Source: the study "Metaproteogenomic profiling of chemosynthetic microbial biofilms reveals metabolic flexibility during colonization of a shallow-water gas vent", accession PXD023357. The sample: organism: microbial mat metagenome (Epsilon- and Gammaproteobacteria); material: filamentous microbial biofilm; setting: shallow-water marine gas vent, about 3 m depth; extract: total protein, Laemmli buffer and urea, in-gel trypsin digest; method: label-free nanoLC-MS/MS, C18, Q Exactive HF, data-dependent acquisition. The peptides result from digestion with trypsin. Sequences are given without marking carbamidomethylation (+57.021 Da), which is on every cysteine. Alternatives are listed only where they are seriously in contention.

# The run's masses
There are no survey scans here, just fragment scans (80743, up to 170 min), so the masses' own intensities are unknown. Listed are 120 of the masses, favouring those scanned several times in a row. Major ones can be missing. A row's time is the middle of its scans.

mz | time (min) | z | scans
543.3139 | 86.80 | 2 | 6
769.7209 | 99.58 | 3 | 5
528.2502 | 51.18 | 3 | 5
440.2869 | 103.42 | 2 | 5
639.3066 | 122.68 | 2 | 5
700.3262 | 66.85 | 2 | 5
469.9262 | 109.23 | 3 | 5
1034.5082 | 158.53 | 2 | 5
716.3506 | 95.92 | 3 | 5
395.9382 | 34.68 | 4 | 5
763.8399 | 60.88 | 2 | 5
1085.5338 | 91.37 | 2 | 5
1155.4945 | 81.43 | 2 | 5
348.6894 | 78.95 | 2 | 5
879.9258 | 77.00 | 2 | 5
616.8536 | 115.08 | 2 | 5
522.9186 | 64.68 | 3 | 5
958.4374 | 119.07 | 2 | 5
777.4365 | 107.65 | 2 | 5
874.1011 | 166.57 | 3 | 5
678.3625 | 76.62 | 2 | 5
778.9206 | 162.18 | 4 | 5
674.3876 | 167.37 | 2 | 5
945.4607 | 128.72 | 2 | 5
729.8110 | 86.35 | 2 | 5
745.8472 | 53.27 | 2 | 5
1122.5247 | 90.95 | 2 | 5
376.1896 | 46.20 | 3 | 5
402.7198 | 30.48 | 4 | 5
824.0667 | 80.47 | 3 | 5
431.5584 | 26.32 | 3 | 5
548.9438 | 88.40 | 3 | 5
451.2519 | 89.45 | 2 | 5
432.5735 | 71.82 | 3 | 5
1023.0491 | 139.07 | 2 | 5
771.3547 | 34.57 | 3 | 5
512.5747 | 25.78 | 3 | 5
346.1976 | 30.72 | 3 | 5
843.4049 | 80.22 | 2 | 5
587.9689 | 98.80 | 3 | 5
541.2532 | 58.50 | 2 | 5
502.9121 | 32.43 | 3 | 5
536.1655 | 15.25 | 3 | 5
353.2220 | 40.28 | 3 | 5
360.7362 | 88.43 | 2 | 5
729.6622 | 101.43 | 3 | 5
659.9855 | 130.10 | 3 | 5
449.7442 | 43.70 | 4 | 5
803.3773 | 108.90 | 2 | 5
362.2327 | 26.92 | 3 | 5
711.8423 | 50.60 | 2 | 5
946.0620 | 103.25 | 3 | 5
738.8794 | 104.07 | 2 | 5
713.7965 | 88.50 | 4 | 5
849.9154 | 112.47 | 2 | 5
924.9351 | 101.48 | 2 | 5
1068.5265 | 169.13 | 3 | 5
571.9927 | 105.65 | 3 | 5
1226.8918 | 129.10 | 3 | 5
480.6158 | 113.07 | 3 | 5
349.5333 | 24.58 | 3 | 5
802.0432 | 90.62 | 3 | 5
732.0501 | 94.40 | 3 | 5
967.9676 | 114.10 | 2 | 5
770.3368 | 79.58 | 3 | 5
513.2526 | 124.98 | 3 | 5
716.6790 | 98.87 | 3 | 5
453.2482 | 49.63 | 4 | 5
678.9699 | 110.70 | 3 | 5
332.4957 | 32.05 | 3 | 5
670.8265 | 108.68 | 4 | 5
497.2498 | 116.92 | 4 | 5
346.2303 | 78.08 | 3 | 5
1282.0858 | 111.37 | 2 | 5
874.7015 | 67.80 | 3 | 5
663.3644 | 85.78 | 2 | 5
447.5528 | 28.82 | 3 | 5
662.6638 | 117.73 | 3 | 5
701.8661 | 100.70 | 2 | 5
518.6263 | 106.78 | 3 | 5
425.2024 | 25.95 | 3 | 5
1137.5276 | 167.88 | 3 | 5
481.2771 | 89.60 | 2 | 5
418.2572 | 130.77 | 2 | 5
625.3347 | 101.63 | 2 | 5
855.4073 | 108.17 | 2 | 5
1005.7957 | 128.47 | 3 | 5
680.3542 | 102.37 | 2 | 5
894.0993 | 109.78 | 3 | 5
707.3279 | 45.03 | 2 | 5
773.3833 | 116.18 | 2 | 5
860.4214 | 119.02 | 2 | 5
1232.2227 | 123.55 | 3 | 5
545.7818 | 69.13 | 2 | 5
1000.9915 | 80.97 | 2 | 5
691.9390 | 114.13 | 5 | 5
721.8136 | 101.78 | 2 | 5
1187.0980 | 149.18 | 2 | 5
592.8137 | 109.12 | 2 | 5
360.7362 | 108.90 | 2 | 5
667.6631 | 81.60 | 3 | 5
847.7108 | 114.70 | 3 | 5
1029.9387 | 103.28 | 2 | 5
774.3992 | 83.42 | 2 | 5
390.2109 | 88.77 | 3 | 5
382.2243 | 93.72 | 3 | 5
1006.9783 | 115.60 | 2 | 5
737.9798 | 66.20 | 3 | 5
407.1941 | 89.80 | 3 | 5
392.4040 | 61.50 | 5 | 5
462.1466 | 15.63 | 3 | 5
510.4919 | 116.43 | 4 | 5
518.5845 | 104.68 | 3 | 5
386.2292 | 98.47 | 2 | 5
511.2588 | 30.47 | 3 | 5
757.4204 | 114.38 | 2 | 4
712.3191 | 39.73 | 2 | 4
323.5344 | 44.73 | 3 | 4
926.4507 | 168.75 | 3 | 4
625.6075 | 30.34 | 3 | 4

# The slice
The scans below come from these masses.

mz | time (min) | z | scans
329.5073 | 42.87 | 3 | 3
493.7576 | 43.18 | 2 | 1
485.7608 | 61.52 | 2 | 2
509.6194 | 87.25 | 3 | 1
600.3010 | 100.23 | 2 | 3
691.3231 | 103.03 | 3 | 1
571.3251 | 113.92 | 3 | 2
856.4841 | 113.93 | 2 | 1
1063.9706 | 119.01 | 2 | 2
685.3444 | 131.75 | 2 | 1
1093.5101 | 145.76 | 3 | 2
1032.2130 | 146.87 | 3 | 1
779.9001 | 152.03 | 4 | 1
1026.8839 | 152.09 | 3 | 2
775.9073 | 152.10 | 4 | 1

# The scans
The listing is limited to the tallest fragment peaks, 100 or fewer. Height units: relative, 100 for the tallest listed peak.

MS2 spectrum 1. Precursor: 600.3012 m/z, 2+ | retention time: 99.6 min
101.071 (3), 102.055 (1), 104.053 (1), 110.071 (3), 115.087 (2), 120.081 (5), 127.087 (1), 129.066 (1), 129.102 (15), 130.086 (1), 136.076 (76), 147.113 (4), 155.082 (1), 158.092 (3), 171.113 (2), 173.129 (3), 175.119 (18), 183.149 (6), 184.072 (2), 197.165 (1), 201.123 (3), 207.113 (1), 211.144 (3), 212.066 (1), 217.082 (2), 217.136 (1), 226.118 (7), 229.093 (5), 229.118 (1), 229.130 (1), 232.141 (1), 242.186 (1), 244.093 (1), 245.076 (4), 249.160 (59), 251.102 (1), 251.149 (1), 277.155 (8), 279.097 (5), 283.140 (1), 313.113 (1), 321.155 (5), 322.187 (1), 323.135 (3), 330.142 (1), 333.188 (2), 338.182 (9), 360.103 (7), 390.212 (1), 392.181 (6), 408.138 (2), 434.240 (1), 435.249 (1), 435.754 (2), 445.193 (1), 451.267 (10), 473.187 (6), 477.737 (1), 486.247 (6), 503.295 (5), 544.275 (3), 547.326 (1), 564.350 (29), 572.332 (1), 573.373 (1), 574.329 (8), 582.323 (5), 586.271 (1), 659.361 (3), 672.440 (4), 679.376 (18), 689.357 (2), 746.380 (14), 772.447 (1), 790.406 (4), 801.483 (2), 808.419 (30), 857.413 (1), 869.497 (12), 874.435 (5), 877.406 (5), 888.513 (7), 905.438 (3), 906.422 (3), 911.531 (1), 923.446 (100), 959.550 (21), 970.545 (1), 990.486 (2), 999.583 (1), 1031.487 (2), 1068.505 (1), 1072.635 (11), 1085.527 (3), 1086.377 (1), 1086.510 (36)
Putative peptide: LYDEDLIYR
How sure: 0.99
Competing matches: n/a
Matched peaks:
923.446,y7+
136.076,immonium Y
249.160,a2+
1086.510,y8+
808.419,y6+
564.350,y4+
175.119,y1+
679.376,y5+
451.267,y3+
338.182,y2+
277.155,b2+
360.103,internal DED
473.187,internal DEDL
392.181,b3+
279.097,internal YD
321.155,y2-NH3+
245.076,internal DE
790.406,y6-H2O+
201.123,internal DL-CO
905.438,y7-H2O+
158.092,y1-NH3+
906.422,y7-NH3+
408.138,internal YDE
217.082,internal DE-CO
251.102,internal YD-CO
102.055,immonium E
1068.505,y8-H2O+
229.118,internal DL
434.240,y3-NH3+
547.326,y4-NH3+

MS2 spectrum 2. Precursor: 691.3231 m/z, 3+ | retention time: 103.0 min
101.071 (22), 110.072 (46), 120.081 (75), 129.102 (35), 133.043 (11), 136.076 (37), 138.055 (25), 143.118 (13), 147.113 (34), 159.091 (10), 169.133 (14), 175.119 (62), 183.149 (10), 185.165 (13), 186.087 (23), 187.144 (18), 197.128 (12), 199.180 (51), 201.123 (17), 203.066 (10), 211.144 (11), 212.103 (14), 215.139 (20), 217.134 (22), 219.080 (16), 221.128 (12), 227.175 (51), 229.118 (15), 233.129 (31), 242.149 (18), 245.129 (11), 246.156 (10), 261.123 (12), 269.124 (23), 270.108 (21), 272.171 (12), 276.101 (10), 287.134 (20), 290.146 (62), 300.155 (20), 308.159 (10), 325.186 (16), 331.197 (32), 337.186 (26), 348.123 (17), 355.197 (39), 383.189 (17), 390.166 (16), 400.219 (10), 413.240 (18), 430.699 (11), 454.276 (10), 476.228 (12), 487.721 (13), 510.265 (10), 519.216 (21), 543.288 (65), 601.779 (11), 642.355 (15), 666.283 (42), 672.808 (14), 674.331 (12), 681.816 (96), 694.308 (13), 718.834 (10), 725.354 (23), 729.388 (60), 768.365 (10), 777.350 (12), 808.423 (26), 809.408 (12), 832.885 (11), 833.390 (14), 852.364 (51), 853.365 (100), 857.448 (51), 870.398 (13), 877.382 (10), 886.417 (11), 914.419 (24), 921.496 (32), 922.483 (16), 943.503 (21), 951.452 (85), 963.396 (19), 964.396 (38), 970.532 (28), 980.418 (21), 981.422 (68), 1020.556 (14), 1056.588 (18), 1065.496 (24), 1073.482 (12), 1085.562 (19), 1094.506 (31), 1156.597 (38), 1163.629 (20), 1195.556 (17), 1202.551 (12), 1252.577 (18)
Putative peptide: FPYEVYAHNPESNTTFR
How sure: 0.99
Competing matches: n/a
Matched peaks:
951.452,y8+
120.081,immonium F
175.119,y1+
110.072,immonium H
136.076,immonium Y
914.419,y15++
1065.496,y9+
725.354,y6+
217.134,a2+
519.216,b4-H2O+
390.166,internal PYE
833.390,y14++ 13C
870.398,b7+
476.228,y8++
1202.551,y10+
601.779,y10++
832.885,y14++
245.129,b2+
768.365,y13++
718.834,y12++
Probably mixed in: QGTIQWFNDDR (2+), giving b2+ 186.087, b3+ 287.134, y2+ 290.146, b4+ 400.219, y5+ 666.283, y6+ 852.364, y7+ 980.418

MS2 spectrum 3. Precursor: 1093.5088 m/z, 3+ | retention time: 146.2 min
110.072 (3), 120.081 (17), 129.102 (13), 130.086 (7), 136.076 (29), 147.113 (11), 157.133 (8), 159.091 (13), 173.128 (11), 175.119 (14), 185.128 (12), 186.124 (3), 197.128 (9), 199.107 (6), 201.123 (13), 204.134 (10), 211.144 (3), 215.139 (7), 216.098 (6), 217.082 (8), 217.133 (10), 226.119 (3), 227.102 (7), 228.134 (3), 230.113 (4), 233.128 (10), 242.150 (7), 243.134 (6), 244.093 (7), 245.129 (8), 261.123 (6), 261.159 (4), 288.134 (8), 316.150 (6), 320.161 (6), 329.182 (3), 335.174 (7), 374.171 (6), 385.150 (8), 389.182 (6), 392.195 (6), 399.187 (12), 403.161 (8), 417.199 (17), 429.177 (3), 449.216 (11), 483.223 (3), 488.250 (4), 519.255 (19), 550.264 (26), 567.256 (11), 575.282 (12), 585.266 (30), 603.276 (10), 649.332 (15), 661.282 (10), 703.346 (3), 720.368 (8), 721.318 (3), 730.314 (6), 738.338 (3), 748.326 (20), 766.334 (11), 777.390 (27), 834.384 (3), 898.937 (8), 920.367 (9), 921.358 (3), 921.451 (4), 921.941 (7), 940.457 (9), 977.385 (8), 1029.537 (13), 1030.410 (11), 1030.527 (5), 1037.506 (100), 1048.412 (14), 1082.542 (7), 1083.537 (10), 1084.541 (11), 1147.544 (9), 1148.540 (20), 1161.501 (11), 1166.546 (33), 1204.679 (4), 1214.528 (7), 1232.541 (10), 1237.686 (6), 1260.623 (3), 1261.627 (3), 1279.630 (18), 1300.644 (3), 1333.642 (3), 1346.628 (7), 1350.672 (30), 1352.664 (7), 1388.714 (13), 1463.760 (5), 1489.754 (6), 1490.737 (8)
Putative peptide: SIDTWYPEFGTESGN[Deamidated]GAIAIEPYGAVTNMGK as its M+2 isotope
How sure: 0.90
Competing matches: n/a
Matched peaks:
1037.506,y10+
1166.546,y11+
1350.672,y13+
585.266,b5-H2O+
136.076,immonium Y
777.390,y8+
550.264,y5+
748.326,b6-H2O+
1148.540,y11-H2O+
519.255,y10++
1279.630,y12+
120.081,immonium F
417.199,b4+
649.332,y6+
201.123,b2+
159.091,immonium W
129.102,y1-H2O+
399.187,b4-H2O+
185.128,internal AI
575.282,a5+
449.216,y4+
147.113,y1+
766.334,b6+
173.128,a2+
661.282,internal PEFGTE
204.134,y2+
603.276,b5+
233.128,internal YP-CO
940.457,y9+
217.082,internal DT
403.161,internal DTW
157.133,internal AI-CO
720.368,y7+
288.134,internal TW
385.150,internal DTW-H2O
215.139,internal IE-CO
335.174,y3+
244.093,internal N[Deamidated]GA
130.086,y1-NH3+
227.102,internal PE
242.150,internal GAI
261.123,internal YP
199.107,internal PE-CO
216.098,internal TN
374.171,internal PEF
316.150,b3+
389.182,internal PYGA
243.134,internal IE
1463.760,y14+
488.250,internal PYGAV
228.134,internal GAV
186.124,y2-H2O+
703.346,y7-NH3+
1333.642,y13-NH3+
329.182,internal GAVT
1261.627,y12-H2O+

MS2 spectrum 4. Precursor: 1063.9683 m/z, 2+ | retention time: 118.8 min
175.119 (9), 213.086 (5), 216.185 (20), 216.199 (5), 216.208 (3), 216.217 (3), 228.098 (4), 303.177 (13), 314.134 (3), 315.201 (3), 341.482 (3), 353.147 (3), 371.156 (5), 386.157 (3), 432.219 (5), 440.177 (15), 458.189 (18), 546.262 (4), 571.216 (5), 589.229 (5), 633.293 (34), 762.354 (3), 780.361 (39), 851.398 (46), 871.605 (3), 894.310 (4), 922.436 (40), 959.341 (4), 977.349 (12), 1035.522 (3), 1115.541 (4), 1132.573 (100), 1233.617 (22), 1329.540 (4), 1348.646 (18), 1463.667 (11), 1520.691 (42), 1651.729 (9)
Putative peptide: ETTGSMGDDTPIAAFSNEQR
How sure: 0.50
Competing matches: ETTGSMGDDTPLAAFSNEQR, 0.50
Matched peaks (best match):
1132.573,y10+
851.398,y7+
1520.691,y14+
922.436,y8+
780.361,y6+
633.293,y5+
1233.617,y11+
1348.646,y12+
458.189,b5-H2O+
303.177,y2+
977.349,b10-H2O+
1463.667,y13+
175.119,y1+
1651.729,y15+
589.229,b6-H2O+
213.086,b2-H2O+
371.156,b4-H2O+
432.219,y3+
1115.541,y10-NH3+
546.262,y4+
894.310,b9+
1035.522,y9+
314.134,b3-H2O+
762.354,y6-H2O+

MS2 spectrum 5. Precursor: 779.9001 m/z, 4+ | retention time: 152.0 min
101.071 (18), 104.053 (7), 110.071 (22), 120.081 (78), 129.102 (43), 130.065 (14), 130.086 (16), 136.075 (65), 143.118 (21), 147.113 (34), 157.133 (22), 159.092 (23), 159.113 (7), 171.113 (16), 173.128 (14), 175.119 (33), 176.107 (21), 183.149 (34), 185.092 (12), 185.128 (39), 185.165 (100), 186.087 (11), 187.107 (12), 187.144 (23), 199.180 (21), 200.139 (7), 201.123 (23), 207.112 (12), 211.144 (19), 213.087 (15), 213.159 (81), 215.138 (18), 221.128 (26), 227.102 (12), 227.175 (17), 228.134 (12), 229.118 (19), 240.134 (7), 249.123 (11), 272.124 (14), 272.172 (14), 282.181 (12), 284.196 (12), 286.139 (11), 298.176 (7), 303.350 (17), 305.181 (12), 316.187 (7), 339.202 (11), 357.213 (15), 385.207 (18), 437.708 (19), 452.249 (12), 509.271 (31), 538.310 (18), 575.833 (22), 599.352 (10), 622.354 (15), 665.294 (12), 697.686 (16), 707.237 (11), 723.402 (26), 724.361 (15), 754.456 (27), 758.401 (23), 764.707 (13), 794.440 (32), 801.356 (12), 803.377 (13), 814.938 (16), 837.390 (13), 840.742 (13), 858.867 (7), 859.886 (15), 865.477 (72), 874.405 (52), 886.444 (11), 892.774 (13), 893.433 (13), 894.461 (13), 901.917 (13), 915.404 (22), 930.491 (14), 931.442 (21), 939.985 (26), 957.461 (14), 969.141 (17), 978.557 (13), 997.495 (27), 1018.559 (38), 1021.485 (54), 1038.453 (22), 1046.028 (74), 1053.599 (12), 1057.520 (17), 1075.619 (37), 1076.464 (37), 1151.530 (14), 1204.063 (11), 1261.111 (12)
Putative peptide: VLLDGVIDGQLDGAHMLAGQPLAATIGFGTK + a calcium ion in place of two protons (+37.947 Da) (site open)
How sure: 0.90
Competing matches: n/a
Matched peaks:
185.165,a2+
213.159,b2+
120.081,immonium F
865.477,y9+
1021.485,b20++
129.102,y1-H2O+
1075.619,y11+
147.113,y1+
794.440,y8+
509.271,y5+
723.402,y7+
110.071,immonium H
538.310,y11++
101.071,immonium Q
385.207,internal LDGV
130.086,y1-NH3+
357.213,internal LAAT
622.354,y6+
272.124,internal DGV
957.461,b19++
840.742,y25+++
764.707,y23+++
893.433,b17++
892.774,y27+++
978.557,y10+
305.181,y3+
452.249,y4+
282.181,internal PLA
339.202,internal QPL
286.139,internal LDG
1204.063,y24++
104.053,immonium M

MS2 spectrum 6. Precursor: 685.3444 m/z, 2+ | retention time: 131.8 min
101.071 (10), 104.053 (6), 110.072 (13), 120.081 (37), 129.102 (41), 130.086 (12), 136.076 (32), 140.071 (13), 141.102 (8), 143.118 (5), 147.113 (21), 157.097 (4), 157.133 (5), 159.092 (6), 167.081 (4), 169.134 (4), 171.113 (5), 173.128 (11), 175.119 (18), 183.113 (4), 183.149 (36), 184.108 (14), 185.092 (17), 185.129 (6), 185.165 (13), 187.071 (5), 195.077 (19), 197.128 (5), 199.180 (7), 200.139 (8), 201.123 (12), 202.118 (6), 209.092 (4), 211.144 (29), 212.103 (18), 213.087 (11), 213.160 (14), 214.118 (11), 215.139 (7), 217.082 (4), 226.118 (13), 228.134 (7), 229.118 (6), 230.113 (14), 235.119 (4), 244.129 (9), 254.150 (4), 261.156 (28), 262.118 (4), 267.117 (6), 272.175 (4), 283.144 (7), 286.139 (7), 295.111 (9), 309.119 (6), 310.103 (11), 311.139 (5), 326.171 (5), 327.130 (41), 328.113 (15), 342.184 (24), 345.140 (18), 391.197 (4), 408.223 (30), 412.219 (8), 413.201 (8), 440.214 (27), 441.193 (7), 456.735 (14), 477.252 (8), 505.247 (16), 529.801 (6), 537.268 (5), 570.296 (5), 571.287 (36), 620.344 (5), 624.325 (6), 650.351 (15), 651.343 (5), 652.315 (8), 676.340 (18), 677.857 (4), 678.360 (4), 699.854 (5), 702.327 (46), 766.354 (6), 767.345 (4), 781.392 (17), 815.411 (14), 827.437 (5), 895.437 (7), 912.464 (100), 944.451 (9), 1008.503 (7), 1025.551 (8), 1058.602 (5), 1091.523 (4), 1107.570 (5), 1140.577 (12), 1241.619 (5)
Putative peptide: QTDLPIMYFNK
How sure: 0.99
Competing matches: n/a
Matched peaks:
912.464,y7+
702.327,y5+
327.130,b3-H2O+
129.102,y1-H2O+
120.081,immonium F
183.149,internal LP-CO
571.287,y4+
136.076,immonium Y
408.223,y3+
211.144,internal LP
261.156,y2+
440.214,b4-H2O+
342.184,internal PIM
147.113,y1+
676.340,parent-H2O++
345.140,b3+
212.103,b2-H2O+
781.392,b7-H2O+
505.247,internal PIMY
328.113,b3-NH3+
650.351,b6-H2O+
815.411,y6+
230.113,b2+
456.735,y7++
201.123,internal DL-CO
1140.577,y9+
130.086,y1-NH3+
213.087,b2-NH3+
101.071,a1+
295.111,internal MY
244.129,y2-NH3+
944.451,b8-H2O+
652.315,internal PIMYF
1025.551,y8+
895.437,y7-NH3+
283.144,internal YF-CO
441.193,b4-NH3+
104.053,immonium M
202.118,a2+
267.117,internal MY-CO
766.354,internal PIMYFN
229.118,internal DL
1241.619,y10+
311.139,internal YF
537.268,b5-H2O+
326.171,internal DLP
391.197,y3-NH3+
217.082,internal TD
1091.523,b9-H2O+
262.118,internal FN

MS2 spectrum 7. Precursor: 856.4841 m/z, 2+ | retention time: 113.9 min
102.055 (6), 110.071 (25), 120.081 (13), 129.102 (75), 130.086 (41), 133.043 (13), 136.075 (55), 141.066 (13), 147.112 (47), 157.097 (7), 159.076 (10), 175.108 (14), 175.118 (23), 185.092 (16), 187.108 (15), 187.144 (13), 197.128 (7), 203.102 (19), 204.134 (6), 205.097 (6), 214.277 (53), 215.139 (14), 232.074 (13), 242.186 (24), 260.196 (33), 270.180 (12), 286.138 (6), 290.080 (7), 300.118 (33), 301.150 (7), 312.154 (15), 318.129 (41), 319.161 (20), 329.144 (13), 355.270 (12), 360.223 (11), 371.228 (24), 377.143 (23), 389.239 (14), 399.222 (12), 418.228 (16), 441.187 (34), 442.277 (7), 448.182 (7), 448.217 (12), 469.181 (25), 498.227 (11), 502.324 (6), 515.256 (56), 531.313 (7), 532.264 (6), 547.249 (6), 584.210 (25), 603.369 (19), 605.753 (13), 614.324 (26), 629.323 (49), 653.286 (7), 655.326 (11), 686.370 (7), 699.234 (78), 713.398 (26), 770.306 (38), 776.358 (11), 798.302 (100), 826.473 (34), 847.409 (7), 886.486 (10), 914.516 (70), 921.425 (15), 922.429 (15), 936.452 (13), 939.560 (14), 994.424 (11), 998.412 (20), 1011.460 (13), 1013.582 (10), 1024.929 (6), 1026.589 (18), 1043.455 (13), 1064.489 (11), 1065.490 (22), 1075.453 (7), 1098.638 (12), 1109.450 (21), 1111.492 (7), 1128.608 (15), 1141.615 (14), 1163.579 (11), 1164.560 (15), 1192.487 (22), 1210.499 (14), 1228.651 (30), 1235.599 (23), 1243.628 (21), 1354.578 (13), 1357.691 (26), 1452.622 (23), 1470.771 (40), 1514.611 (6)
Putative peptide: LKLESDSIIVVPNER
How sure: 0.99
Competing matches: n/a
Matched peaks:
515.256,y4+
1470.771,y13+
826.473,y7+
1228.651,y11+
1357.691,y12+
614.324,y5+
713.398,y6+
242.186,b2+
175.118,y1+
1026.589,y9+
939.560,y8+
1141.615,y10+
1098.638,b10+
355.270,b3+
498.227,y4-NH3+
886.486,b8+
686.370,b6+
102.055,immonium E

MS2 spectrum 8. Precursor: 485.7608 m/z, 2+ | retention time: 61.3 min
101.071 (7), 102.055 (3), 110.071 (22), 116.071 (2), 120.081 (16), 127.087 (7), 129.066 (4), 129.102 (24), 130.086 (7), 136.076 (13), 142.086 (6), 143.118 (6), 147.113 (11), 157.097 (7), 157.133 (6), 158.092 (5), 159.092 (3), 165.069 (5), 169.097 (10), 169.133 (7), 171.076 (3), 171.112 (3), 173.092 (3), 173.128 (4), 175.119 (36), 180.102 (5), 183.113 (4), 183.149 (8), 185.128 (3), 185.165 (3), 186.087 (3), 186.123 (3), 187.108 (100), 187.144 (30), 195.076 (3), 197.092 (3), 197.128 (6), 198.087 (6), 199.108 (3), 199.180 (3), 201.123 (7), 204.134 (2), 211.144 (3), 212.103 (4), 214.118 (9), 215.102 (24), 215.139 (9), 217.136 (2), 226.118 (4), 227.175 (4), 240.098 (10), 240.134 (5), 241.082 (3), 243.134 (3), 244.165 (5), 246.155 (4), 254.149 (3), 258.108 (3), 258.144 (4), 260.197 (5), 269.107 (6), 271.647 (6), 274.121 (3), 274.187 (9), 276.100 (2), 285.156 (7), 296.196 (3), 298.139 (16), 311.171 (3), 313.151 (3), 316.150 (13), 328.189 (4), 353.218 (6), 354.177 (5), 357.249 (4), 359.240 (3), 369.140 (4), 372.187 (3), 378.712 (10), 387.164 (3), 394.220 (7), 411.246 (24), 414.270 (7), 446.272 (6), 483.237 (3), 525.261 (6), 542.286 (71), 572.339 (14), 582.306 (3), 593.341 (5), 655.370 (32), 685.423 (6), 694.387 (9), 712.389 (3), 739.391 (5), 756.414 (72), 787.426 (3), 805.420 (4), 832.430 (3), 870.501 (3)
Putative peptide: DVTIMHVR
How sure: 0.98
Competing matches: n/a
Matched peaks:
187.108,a2+
756.414,y6+
542.286,y4+
175.119,y1+
655.370,y5+
187.144,internal TI-CO
215.102,b2+
411.246,y3+
110.071,immonium H
298.139,b3-H2O+
316.150,b3+
378.712,y6++
274.187,y2+
215.139,internal TI
201.123,internal VT
394.220,y3-NH3+
271.647,y4++
525.261,y4-NH3+
269.107,internal MH
197.128,internal TI-H2O
158.092,y1-NH3+
739.391,y6-NH3+
183.113,internal VT-H2O
328.189,y5++
173.128,internal VT-CO
483.237,internal TIMH
197.092,b2-H2O+

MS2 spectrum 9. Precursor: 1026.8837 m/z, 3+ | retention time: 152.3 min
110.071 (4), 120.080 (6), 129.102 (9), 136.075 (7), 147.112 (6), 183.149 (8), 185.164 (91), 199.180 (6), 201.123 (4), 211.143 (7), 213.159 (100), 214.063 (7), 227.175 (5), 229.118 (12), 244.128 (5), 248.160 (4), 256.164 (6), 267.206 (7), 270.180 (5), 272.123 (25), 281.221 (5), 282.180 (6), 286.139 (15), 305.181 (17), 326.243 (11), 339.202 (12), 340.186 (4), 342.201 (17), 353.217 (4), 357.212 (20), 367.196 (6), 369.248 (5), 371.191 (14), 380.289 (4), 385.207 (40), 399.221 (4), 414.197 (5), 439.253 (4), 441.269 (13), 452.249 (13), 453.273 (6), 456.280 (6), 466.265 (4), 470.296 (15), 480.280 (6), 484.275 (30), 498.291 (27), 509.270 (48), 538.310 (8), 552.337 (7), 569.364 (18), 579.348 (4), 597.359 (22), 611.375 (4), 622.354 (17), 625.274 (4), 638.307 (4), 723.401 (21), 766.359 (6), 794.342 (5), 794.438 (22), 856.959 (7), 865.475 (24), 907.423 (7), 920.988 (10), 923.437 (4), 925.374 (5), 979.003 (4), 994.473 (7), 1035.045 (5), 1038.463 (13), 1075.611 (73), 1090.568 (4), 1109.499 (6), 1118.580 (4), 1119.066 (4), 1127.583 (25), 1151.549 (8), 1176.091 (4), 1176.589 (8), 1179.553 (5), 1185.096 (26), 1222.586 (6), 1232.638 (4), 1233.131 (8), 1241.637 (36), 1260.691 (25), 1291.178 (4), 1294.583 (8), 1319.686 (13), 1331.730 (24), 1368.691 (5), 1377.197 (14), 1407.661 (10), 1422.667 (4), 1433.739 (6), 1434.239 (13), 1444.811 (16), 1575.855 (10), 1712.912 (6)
Relative to scan 5, this peptide measures about 37.94 Da lighter. The peaks in common include that scan's y4+, y5+, y6+, y7+, y8+, y9+, y11+ and y11++. Moved by the same mass, divided by the ion's charge: scan 5's y24++ to 1185.096.
Putative peptide: VLLDGVIDGQLDGAHMLAGQPLAATIGFGTK
How sure: 0.99
Competing matches: n/a
Matched peaks:
213.159,b2+
185.164,a2+
1075.611,y11+
509.270,y5+
385.207,internal LDGV
1241.637,y25++
498.291,b5+
1185.096,y24++
272.123,internal DGV
1127.583,y23++
1260.691,y13+
1331.730,y14+
865.475,y9+
597.359,b6+
794.438,y8+
723.401,y7+
357.212,internal LAAT
569.364,a6+
622.354,y6+
305.181,y3+
342.201,internal LLD
1444.811,y15+
286.139,internal LDG
470.296,a5+
1377.197,y28++
1434.239,y29++ 13C
1319.686,y27++
441.269,b4+
452.249,y4+
339.202,internal QPL
229.118,internal LD
326.243,b3+
1575.855,y16+
920.988,y19++
129.102,y1-H2O+
538.310,y11++
1233.131,y25-NH3++
183.149,internal PL-CO
1176.589,y24-NH3++
856.959,y17++
211.143,internal PL
147.112,y1+
282.180,internal PLA
1712.912,y17+
199.180,internal LL-CO
1433.739,y29++
480.280,b5-H2O+
256.164,internal LAA
120.080,immonium F
270.180,internal GVI
227.175,internal LL
1035.045,y21++
244.128,internal AAT
1368.691,y28-NH3++
414.197,internal IDGQ
1118.580,y23-H2O++
353.217,internal PLAA
1291.178,y26++
1090.568,y22-NH3++
579.348,b6-H2O+
1232.638,y25-H2O++
248.160,y2+
1119.066,y23-NH3++
201.123,internal LD-CO
110.071,immonium H
399.221,internal LLDG
1176.091,y24-H2O++

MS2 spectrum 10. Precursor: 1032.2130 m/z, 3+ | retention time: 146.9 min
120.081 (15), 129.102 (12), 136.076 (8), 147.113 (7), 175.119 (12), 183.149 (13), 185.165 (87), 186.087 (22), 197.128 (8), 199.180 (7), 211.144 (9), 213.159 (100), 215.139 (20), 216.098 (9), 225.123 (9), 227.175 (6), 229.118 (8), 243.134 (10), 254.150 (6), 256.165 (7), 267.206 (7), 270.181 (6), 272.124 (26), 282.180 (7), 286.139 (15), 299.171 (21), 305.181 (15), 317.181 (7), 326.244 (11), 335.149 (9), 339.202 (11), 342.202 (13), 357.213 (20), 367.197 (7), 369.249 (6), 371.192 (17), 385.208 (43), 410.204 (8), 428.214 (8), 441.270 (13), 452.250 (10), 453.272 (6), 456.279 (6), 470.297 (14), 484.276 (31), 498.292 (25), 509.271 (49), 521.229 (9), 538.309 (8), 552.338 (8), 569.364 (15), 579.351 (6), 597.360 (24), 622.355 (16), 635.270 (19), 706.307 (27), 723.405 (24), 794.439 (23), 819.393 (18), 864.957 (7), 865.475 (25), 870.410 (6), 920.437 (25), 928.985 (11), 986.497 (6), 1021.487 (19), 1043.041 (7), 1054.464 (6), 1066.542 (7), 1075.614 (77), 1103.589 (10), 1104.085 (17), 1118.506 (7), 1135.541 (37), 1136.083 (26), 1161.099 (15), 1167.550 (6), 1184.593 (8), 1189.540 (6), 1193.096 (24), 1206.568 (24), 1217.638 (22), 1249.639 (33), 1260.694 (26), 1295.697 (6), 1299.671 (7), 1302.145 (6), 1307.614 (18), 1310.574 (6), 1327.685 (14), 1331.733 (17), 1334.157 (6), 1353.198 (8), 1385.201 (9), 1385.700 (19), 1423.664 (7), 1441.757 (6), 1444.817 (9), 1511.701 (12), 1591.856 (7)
Compared with scan 9, the neutral mass is about 15.99 Da heavier. Recurring here: scan 9's y7+, y8+, y9+, y11+, y11++, y13+, y14+ and y15+. Shifted by that mass, divided by the ion's charge: that scan's y16+ to 1591.856, y17++ to 864.957, y19++ to 928.985, y21++ to 1043.041, y24++ to 1193.096.
Putative peptide: VLLDGVIDGQLDGAHM[Oxidation]LAGQPLAATIGFGTK
How sure: 0.99
Competing matches: n/a
Matched peaks:
213.159,b2+
185.165,a2+
1075.614,y11+
509.271,y5+
385.208,internal LDGV
1249.639,y25++
272.124,internal DGV
1260.694,y13+
498.292,b5+
865.475,y9+
597.360,b6+
723.405,y7+
1193.096,y24++
794.439,y8+
186.087,internal GQ
1217.638,y25-CH4SO++
299.171,internal GQL
215.139,internal TI
357.213,internal LAAT
1385.700,y28++ 13C
1331.733,y14+
622.355,y6+
569.364,a6+
305.181,y3+
1161.099,y24-CH4SO++
120.081,immonium F
286.139,internal LDG
470.297,a5+
1327.685,y27++
342.202,internal LLD
183.149,internal PL-CO
441.270,b4+
129.102,y1-H2O+
339.202,internal QPL
326.244,b3+
928.985,y19++
452.250,y4+
1444.817,y15+
211.144,internal PL
1385.201,y28++
229.118,internal LD
1353.198,y28-CH4SO++
1184.593,y24-NH3++
197.128,internal TI-H2O
538.309,y11++
864.957,y17++
199.180,internal LL-CO
256.165,internal LAA
147.113,y1+
282.180,internal PLA
1591.856,y16+
1043.041,y21++
986.497,y20++
227.175,internal LL
579.351,b6-H2O+
270.181,internal GVI

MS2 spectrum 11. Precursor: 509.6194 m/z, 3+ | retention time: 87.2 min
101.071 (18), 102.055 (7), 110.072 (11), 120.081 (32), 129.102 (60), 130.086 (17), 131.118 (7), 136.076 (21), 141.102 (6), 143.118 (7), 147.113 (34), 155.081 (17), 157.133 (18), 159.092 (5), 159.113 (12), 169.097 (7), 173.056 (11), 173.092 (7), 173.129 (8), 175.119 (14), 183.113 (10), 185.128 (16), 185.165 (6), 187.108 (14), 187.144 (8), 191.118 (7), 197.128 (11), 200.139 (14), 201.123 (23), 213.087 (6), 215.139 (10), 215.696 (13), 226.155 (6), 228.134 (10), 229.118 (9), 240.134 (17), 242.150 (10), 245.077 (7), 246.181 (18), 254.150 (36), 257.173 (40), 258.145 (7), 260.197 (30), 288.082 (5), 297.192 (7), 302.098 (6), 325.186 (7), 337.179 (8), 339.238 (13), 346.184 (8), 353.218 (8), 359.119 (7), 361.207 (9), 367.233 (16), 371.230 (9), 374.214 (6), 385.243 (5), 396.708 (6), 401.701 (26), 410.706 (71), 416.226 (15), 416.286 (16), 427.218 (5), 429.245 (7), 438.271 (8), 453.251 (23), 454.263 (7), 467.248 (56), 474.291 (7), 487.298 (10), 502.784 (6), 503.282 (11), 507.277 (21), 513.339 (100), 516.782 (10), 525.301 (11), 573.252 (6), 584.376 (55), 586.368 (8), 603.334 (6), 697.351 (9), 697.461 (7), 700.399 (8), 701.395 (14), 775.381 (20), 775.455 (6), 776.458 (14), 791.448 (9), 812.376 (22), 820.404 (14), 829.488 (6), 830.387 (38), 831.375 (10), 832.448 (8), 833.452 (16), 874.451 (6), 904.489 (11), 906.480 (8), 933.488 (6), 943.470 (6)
Putative peptide: unassigned

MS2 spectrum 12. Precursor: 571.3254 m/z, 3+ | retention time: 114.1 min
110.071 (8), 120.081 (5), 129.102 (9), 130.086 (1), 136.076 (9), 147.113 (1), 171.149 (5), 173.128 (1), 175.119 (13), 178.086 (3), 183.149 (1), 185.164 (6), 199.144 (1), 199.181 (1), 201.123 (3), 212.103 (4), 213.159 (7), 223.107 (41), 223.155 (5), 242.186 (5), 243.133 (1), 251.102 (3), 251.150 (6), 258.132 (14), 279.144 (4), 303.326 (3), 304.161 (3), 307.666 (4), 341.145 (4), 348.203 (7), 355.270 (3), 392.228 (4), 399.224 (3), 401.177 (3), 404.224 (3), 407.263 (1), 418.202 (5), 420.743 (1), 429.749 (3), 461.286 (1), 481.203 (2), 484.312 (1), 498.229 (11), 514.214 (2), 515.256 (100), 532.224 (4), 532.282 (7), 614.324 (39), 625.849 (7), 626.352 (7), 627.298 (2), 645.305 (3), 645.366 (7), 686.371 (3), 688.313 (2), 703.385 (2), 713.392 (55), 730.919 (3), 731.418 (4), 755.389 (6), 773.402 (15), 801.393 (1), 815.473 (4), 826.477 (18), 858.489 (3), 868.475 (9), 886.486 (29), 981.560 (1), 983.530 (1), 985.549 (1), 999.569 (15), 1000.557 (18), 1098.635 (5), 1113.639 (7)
Same neutral mass as scan 7, at another charge and at about the same time. The peaks in common include scan 7's b6+, b8+, b10+, y1+, y4+, y5+, y6+ and y7+.
Putative peptide: LKLESDSIIVVPNER
How sure: 0.99
Competing matches: n/a
Matched peaks:
515.256,y4+
713.392,y6+
614.324,y5+
886.486,b8+
826.477,y7+
773.402,b7+
999.569,b9+
258.132,y4++
175.119,y1+
498.229,y4-NH3+
868.475,b8-H2O+
213.159,internal IV
185.164,internal IV-CO
755.389,b7-H2O+
1098.635,b10+
418.202,y3+
242.186,b2+
171.149,internal VV-CO
212.103,internal PN
307.666,y5++
341.145,internal PNE
401.177,y3-NH3+
858.489,a8+
686.371,b6+
355.270,b3+
304.161,y2+
201.123,internal SI
199.144,internal VV
484.312,b4+
243.133,internal LE
173.128,internal SI-CO
981.560,b9-H2O+

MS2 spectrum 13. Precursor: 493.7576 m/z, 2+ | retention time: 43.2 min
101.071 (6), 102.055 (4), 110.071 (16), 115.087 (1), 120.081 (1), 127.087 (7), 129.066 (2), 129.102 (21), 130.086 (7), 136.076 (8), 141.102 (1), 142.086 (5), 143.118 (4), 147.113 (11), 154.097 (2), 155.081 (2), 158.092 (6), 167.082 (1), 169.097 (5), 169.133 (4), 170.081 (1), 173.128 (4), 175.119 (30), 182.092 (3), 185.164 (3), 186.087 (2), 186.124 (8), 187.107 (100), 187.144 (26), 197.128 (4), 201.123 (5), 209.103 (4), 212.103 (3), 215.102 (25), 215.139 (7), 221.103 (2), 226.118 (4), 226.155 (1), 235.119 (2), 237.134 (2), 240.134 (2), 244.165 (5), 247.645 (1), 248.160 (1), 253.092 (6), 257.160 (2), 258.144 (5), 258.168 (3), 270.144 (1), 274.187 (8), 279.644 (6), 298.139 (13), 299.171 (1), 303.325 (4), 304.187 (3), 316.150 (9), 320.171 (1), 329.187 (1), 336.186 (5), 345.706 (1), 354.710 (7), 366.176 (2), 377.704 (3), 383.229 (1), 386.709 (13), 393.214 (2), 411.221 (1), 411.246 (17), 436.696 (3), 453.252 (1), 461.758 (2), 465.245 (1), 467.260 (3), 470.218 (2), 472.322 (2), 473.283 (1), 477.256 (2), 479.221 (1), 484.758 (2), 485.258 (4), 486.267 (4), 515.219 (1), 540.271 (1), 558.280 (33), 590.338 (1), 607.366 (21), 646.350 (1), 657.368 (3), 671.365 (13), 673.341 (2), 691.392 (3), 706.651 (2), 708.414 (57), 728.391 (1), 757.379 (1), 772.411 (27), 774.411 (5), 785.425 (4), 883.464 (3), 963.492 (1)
Relative to scan 8, this peptide measures about 15.99 Da heavier. Recurring here: scan 8's b2+, b3+, y1+, y2+ and y3+. Shifted by that mass, divided by the ion's charge: that scan's y4+ to 558.280, y4++ to 279.644, y5+ to 671.365, y5++ to 336.186, y6+ to 772.411.
Putative peptide: DVTIM[Oxidation]HVR
How sure: 0.99
Competing matches: n/a
Matched peaks:
187.107,a2+
708.414,y6-CH4SO+
558.280,y4+
175.119,y1+
772.411,y6+
187.144,internal TI-CO
215.102,b2+
607.366,y5-CH4SO+
411.246,y3+
110.071,immonium H
386.709,y6++
671.365,y5+
298.139,b3-H2O+
316.150,b3+
274.187,y2+
354.710,y6-CH4SO++
215.139,internal TI
279.644,y4++
158.092,y1-NH3+
201.123,internal VT
336.186,y5++
173.128,internal VT-CO
197.128,internal TI-H2O
377.704,y6-H2O++
304.187,y5-CH4SO++
237.134,internal HV
257.160,y2-NH3+
461.758,parent-CH4SO++
247.645,y4-CH4SO++
411.221,b4-H2O+
540.271,y4-H2O+

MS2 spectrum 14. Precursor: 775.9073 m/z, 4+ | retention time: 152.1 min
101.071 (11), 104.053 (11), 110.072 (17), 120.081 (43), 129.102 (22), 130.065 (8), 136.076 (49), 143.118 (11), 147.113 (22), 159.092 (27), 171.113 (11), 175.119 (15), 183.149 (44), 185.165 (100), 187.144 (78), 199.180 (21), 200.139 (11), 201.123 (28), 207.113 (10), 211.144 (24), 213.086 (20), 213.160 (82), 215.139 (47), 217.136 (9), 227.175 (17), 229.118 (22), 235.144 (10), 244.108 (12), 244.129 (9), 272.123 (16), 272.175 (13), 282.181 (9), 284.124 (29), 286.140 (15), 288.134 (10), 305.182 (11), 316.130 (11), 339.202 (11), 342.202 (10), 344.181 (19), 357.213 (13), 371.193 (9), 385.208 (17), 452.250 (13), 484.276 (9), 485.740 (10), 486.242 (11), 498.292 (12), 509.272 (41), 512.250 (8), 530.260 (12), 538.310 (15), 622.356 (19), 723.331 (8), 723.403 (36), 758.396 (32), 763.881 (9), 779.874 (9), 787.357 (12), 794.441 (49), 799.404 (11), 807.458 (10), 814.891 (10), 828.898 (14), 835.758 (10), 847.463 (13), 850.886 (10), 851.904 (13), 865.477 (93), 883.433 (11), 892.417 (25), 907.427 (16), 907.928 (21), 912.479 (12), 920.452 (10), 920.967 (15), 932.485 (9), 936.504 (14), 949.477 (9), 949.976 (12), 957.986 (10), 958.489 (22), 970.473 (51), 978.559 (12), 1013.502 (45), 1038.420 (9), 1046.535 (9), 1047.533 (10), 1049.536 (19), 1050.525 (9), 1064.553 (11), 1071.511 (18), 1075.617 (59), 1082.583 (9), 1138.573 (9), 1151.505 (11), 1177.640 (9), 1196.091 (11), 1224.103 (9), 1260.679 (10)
Compared with scan 9, this peptide measures about 21.97 Da heavier. Shared peaks include scan 9's y4+, y5+, y6+, y7+, y8+, y9+, y11+ and y11++. Moved by the same mass, divided by the ion's charge: that scan's y23++ to 1138.573, y24++ to 1196.091.
Putative peptide: VLLDGVIDGQLDGAHMLAGQPLAATIGFGTK plus a sodium ion in place of a proton (+21.982 Da), site not determined
How sure: 0.90
Competing matches: n/a
Matched peaks:
185.165,a2+
865.477,y9+
213.160,b2+
1075.617,y11+
794.441,y8+
1013.502,b20++
120.081,immonium F
509.272,y5+
723.403,y7+
129.102,y1-H2O+
147.113,y1+
622.356,y6+
110.072,immonium H
385.208,internal LDGV
272.123,internal DGV
286.140,internal LDG
538.310,y11++
920.967,b18++
828.898,b16++
452.250,y4+
357.213,internal LAAT
847.463,y9-H2O+
978.559,y10+
498.292,b5+
949.976,b19++ 13C
912.479,y19-NH3++
101.071,immonium Q
104.053,immonium M
305.182,y3+
339.202,internal QPL
1196.091,y24++
342.202,internal LLD
807.458,b8-H2O+
949.477,b19++
282.181,internal PLA
244.129,internal AAT
1138.573,y23++

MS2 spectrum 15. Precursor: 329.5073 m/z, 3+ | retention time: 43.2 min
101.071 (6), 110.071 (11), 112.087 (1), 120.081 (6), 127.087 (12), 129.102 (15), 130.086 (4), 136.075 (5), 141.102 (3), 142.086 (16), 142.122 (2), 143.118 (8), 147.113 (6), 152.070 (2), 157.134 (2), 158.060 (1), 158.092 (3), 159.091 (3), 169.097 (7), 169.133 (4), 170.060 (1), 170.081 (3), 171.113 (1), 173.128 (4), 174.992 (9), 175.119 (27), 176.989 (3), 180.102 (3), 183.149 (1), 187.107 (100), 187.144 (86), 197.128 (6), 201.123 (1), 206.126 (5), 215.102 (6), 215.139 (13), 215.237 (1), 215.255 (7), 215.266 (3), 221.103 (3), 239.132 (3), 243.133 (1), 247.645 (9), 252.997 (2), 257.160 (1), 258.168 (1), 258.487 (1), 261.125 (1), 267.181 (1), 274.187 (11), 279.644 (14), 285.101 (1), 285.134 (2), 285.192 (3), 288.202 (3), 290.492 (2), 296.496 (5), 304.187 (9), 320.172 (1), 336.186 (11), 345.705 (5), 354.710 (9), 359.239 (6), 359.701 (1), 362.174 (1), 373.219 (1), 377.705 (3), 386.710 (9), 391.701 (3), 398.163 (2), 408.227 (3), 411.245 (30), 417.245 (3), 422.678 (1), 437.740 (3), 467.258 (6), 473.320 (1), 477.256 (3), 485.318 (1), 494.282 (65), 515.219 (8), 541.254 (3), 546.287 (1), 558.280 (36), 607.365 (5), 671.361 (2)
The same neutral mass as scan 13, at another charge and at about the same time. Shared peaks include scan 13's y1+, y2+, y3+, y4+, y4++, y5+, y5++ and y6++.
Putative peptide: DVTIM[Oxidation]HVR
How sure: 0.99
Competing matches: n/a
Matched peaks:
187.107,a2+
494.282,y4-CH4SO+
558.280,y4+
411.245,y3+
175.119,y1+
279.644,y4++
274.187,y2+
336.186,y5++
110.071,immonium H
247.645,y4-CH4SO++
354.710,y6-CH4SO++
304.187,y5-CH4SO++
386.710,y6++
215.102,b2+
206.126,y3++
607.365,y5-CH4SO+
377.705,y6-H2O++
541.254,y4-NH3+
158.092,y1-NH3+
671.361,y5+
257.160,y2-NH3+
112.087,immonium R-NH3
362.174,internal TIM[Oxidation]

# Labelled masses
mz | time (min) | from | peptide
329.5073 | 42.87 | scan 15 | DVTIM[Oxidation]HVR
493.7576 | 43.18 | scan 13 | DVTIM[Oxidation]HVR
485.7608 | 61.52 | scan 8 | DVTIMHVR
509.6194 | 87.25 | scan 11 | unknown
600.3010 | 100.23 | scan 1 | LYDEDLIYR
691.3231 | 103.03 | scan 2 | FPYEVYAHNPESNTTFR
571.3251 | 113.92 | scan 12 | LKLESDSIIVVPNER
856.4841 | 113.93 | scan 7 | LKLESDSIIVVPNER
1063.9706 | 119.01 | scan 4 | ETTGSMGDDTPIAAFSNEQR (I or L uncertain)
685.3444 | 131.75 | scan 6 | QTDLPIMYFNK
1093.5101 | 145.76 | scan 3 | SIDTWYPEFGTESGN[Deamidated]GAIAIEPYGAVTNMGK as its M+2 isotope
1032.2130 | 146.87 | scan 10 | VLLDGVIDGQLDGAHM[Oxidation]LAGQPLAATIGFGTK
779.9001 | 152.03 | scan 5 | VLLDGVIDGQLDGAHMLAGQPLAATIGFGTK and a calcium ion in place of two protons (+37.947 Da), position not fixed by the fragments
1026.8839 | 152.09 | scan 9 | VLLDGVIDGQLDGAHMLAGQPLAATIGFGTK
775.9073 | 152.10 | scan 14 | VLLDGVIDGQLDGAHMLAGQPLAATIGFGTK plus a sodium ion in place of a proton (+21.982 Da), site not determined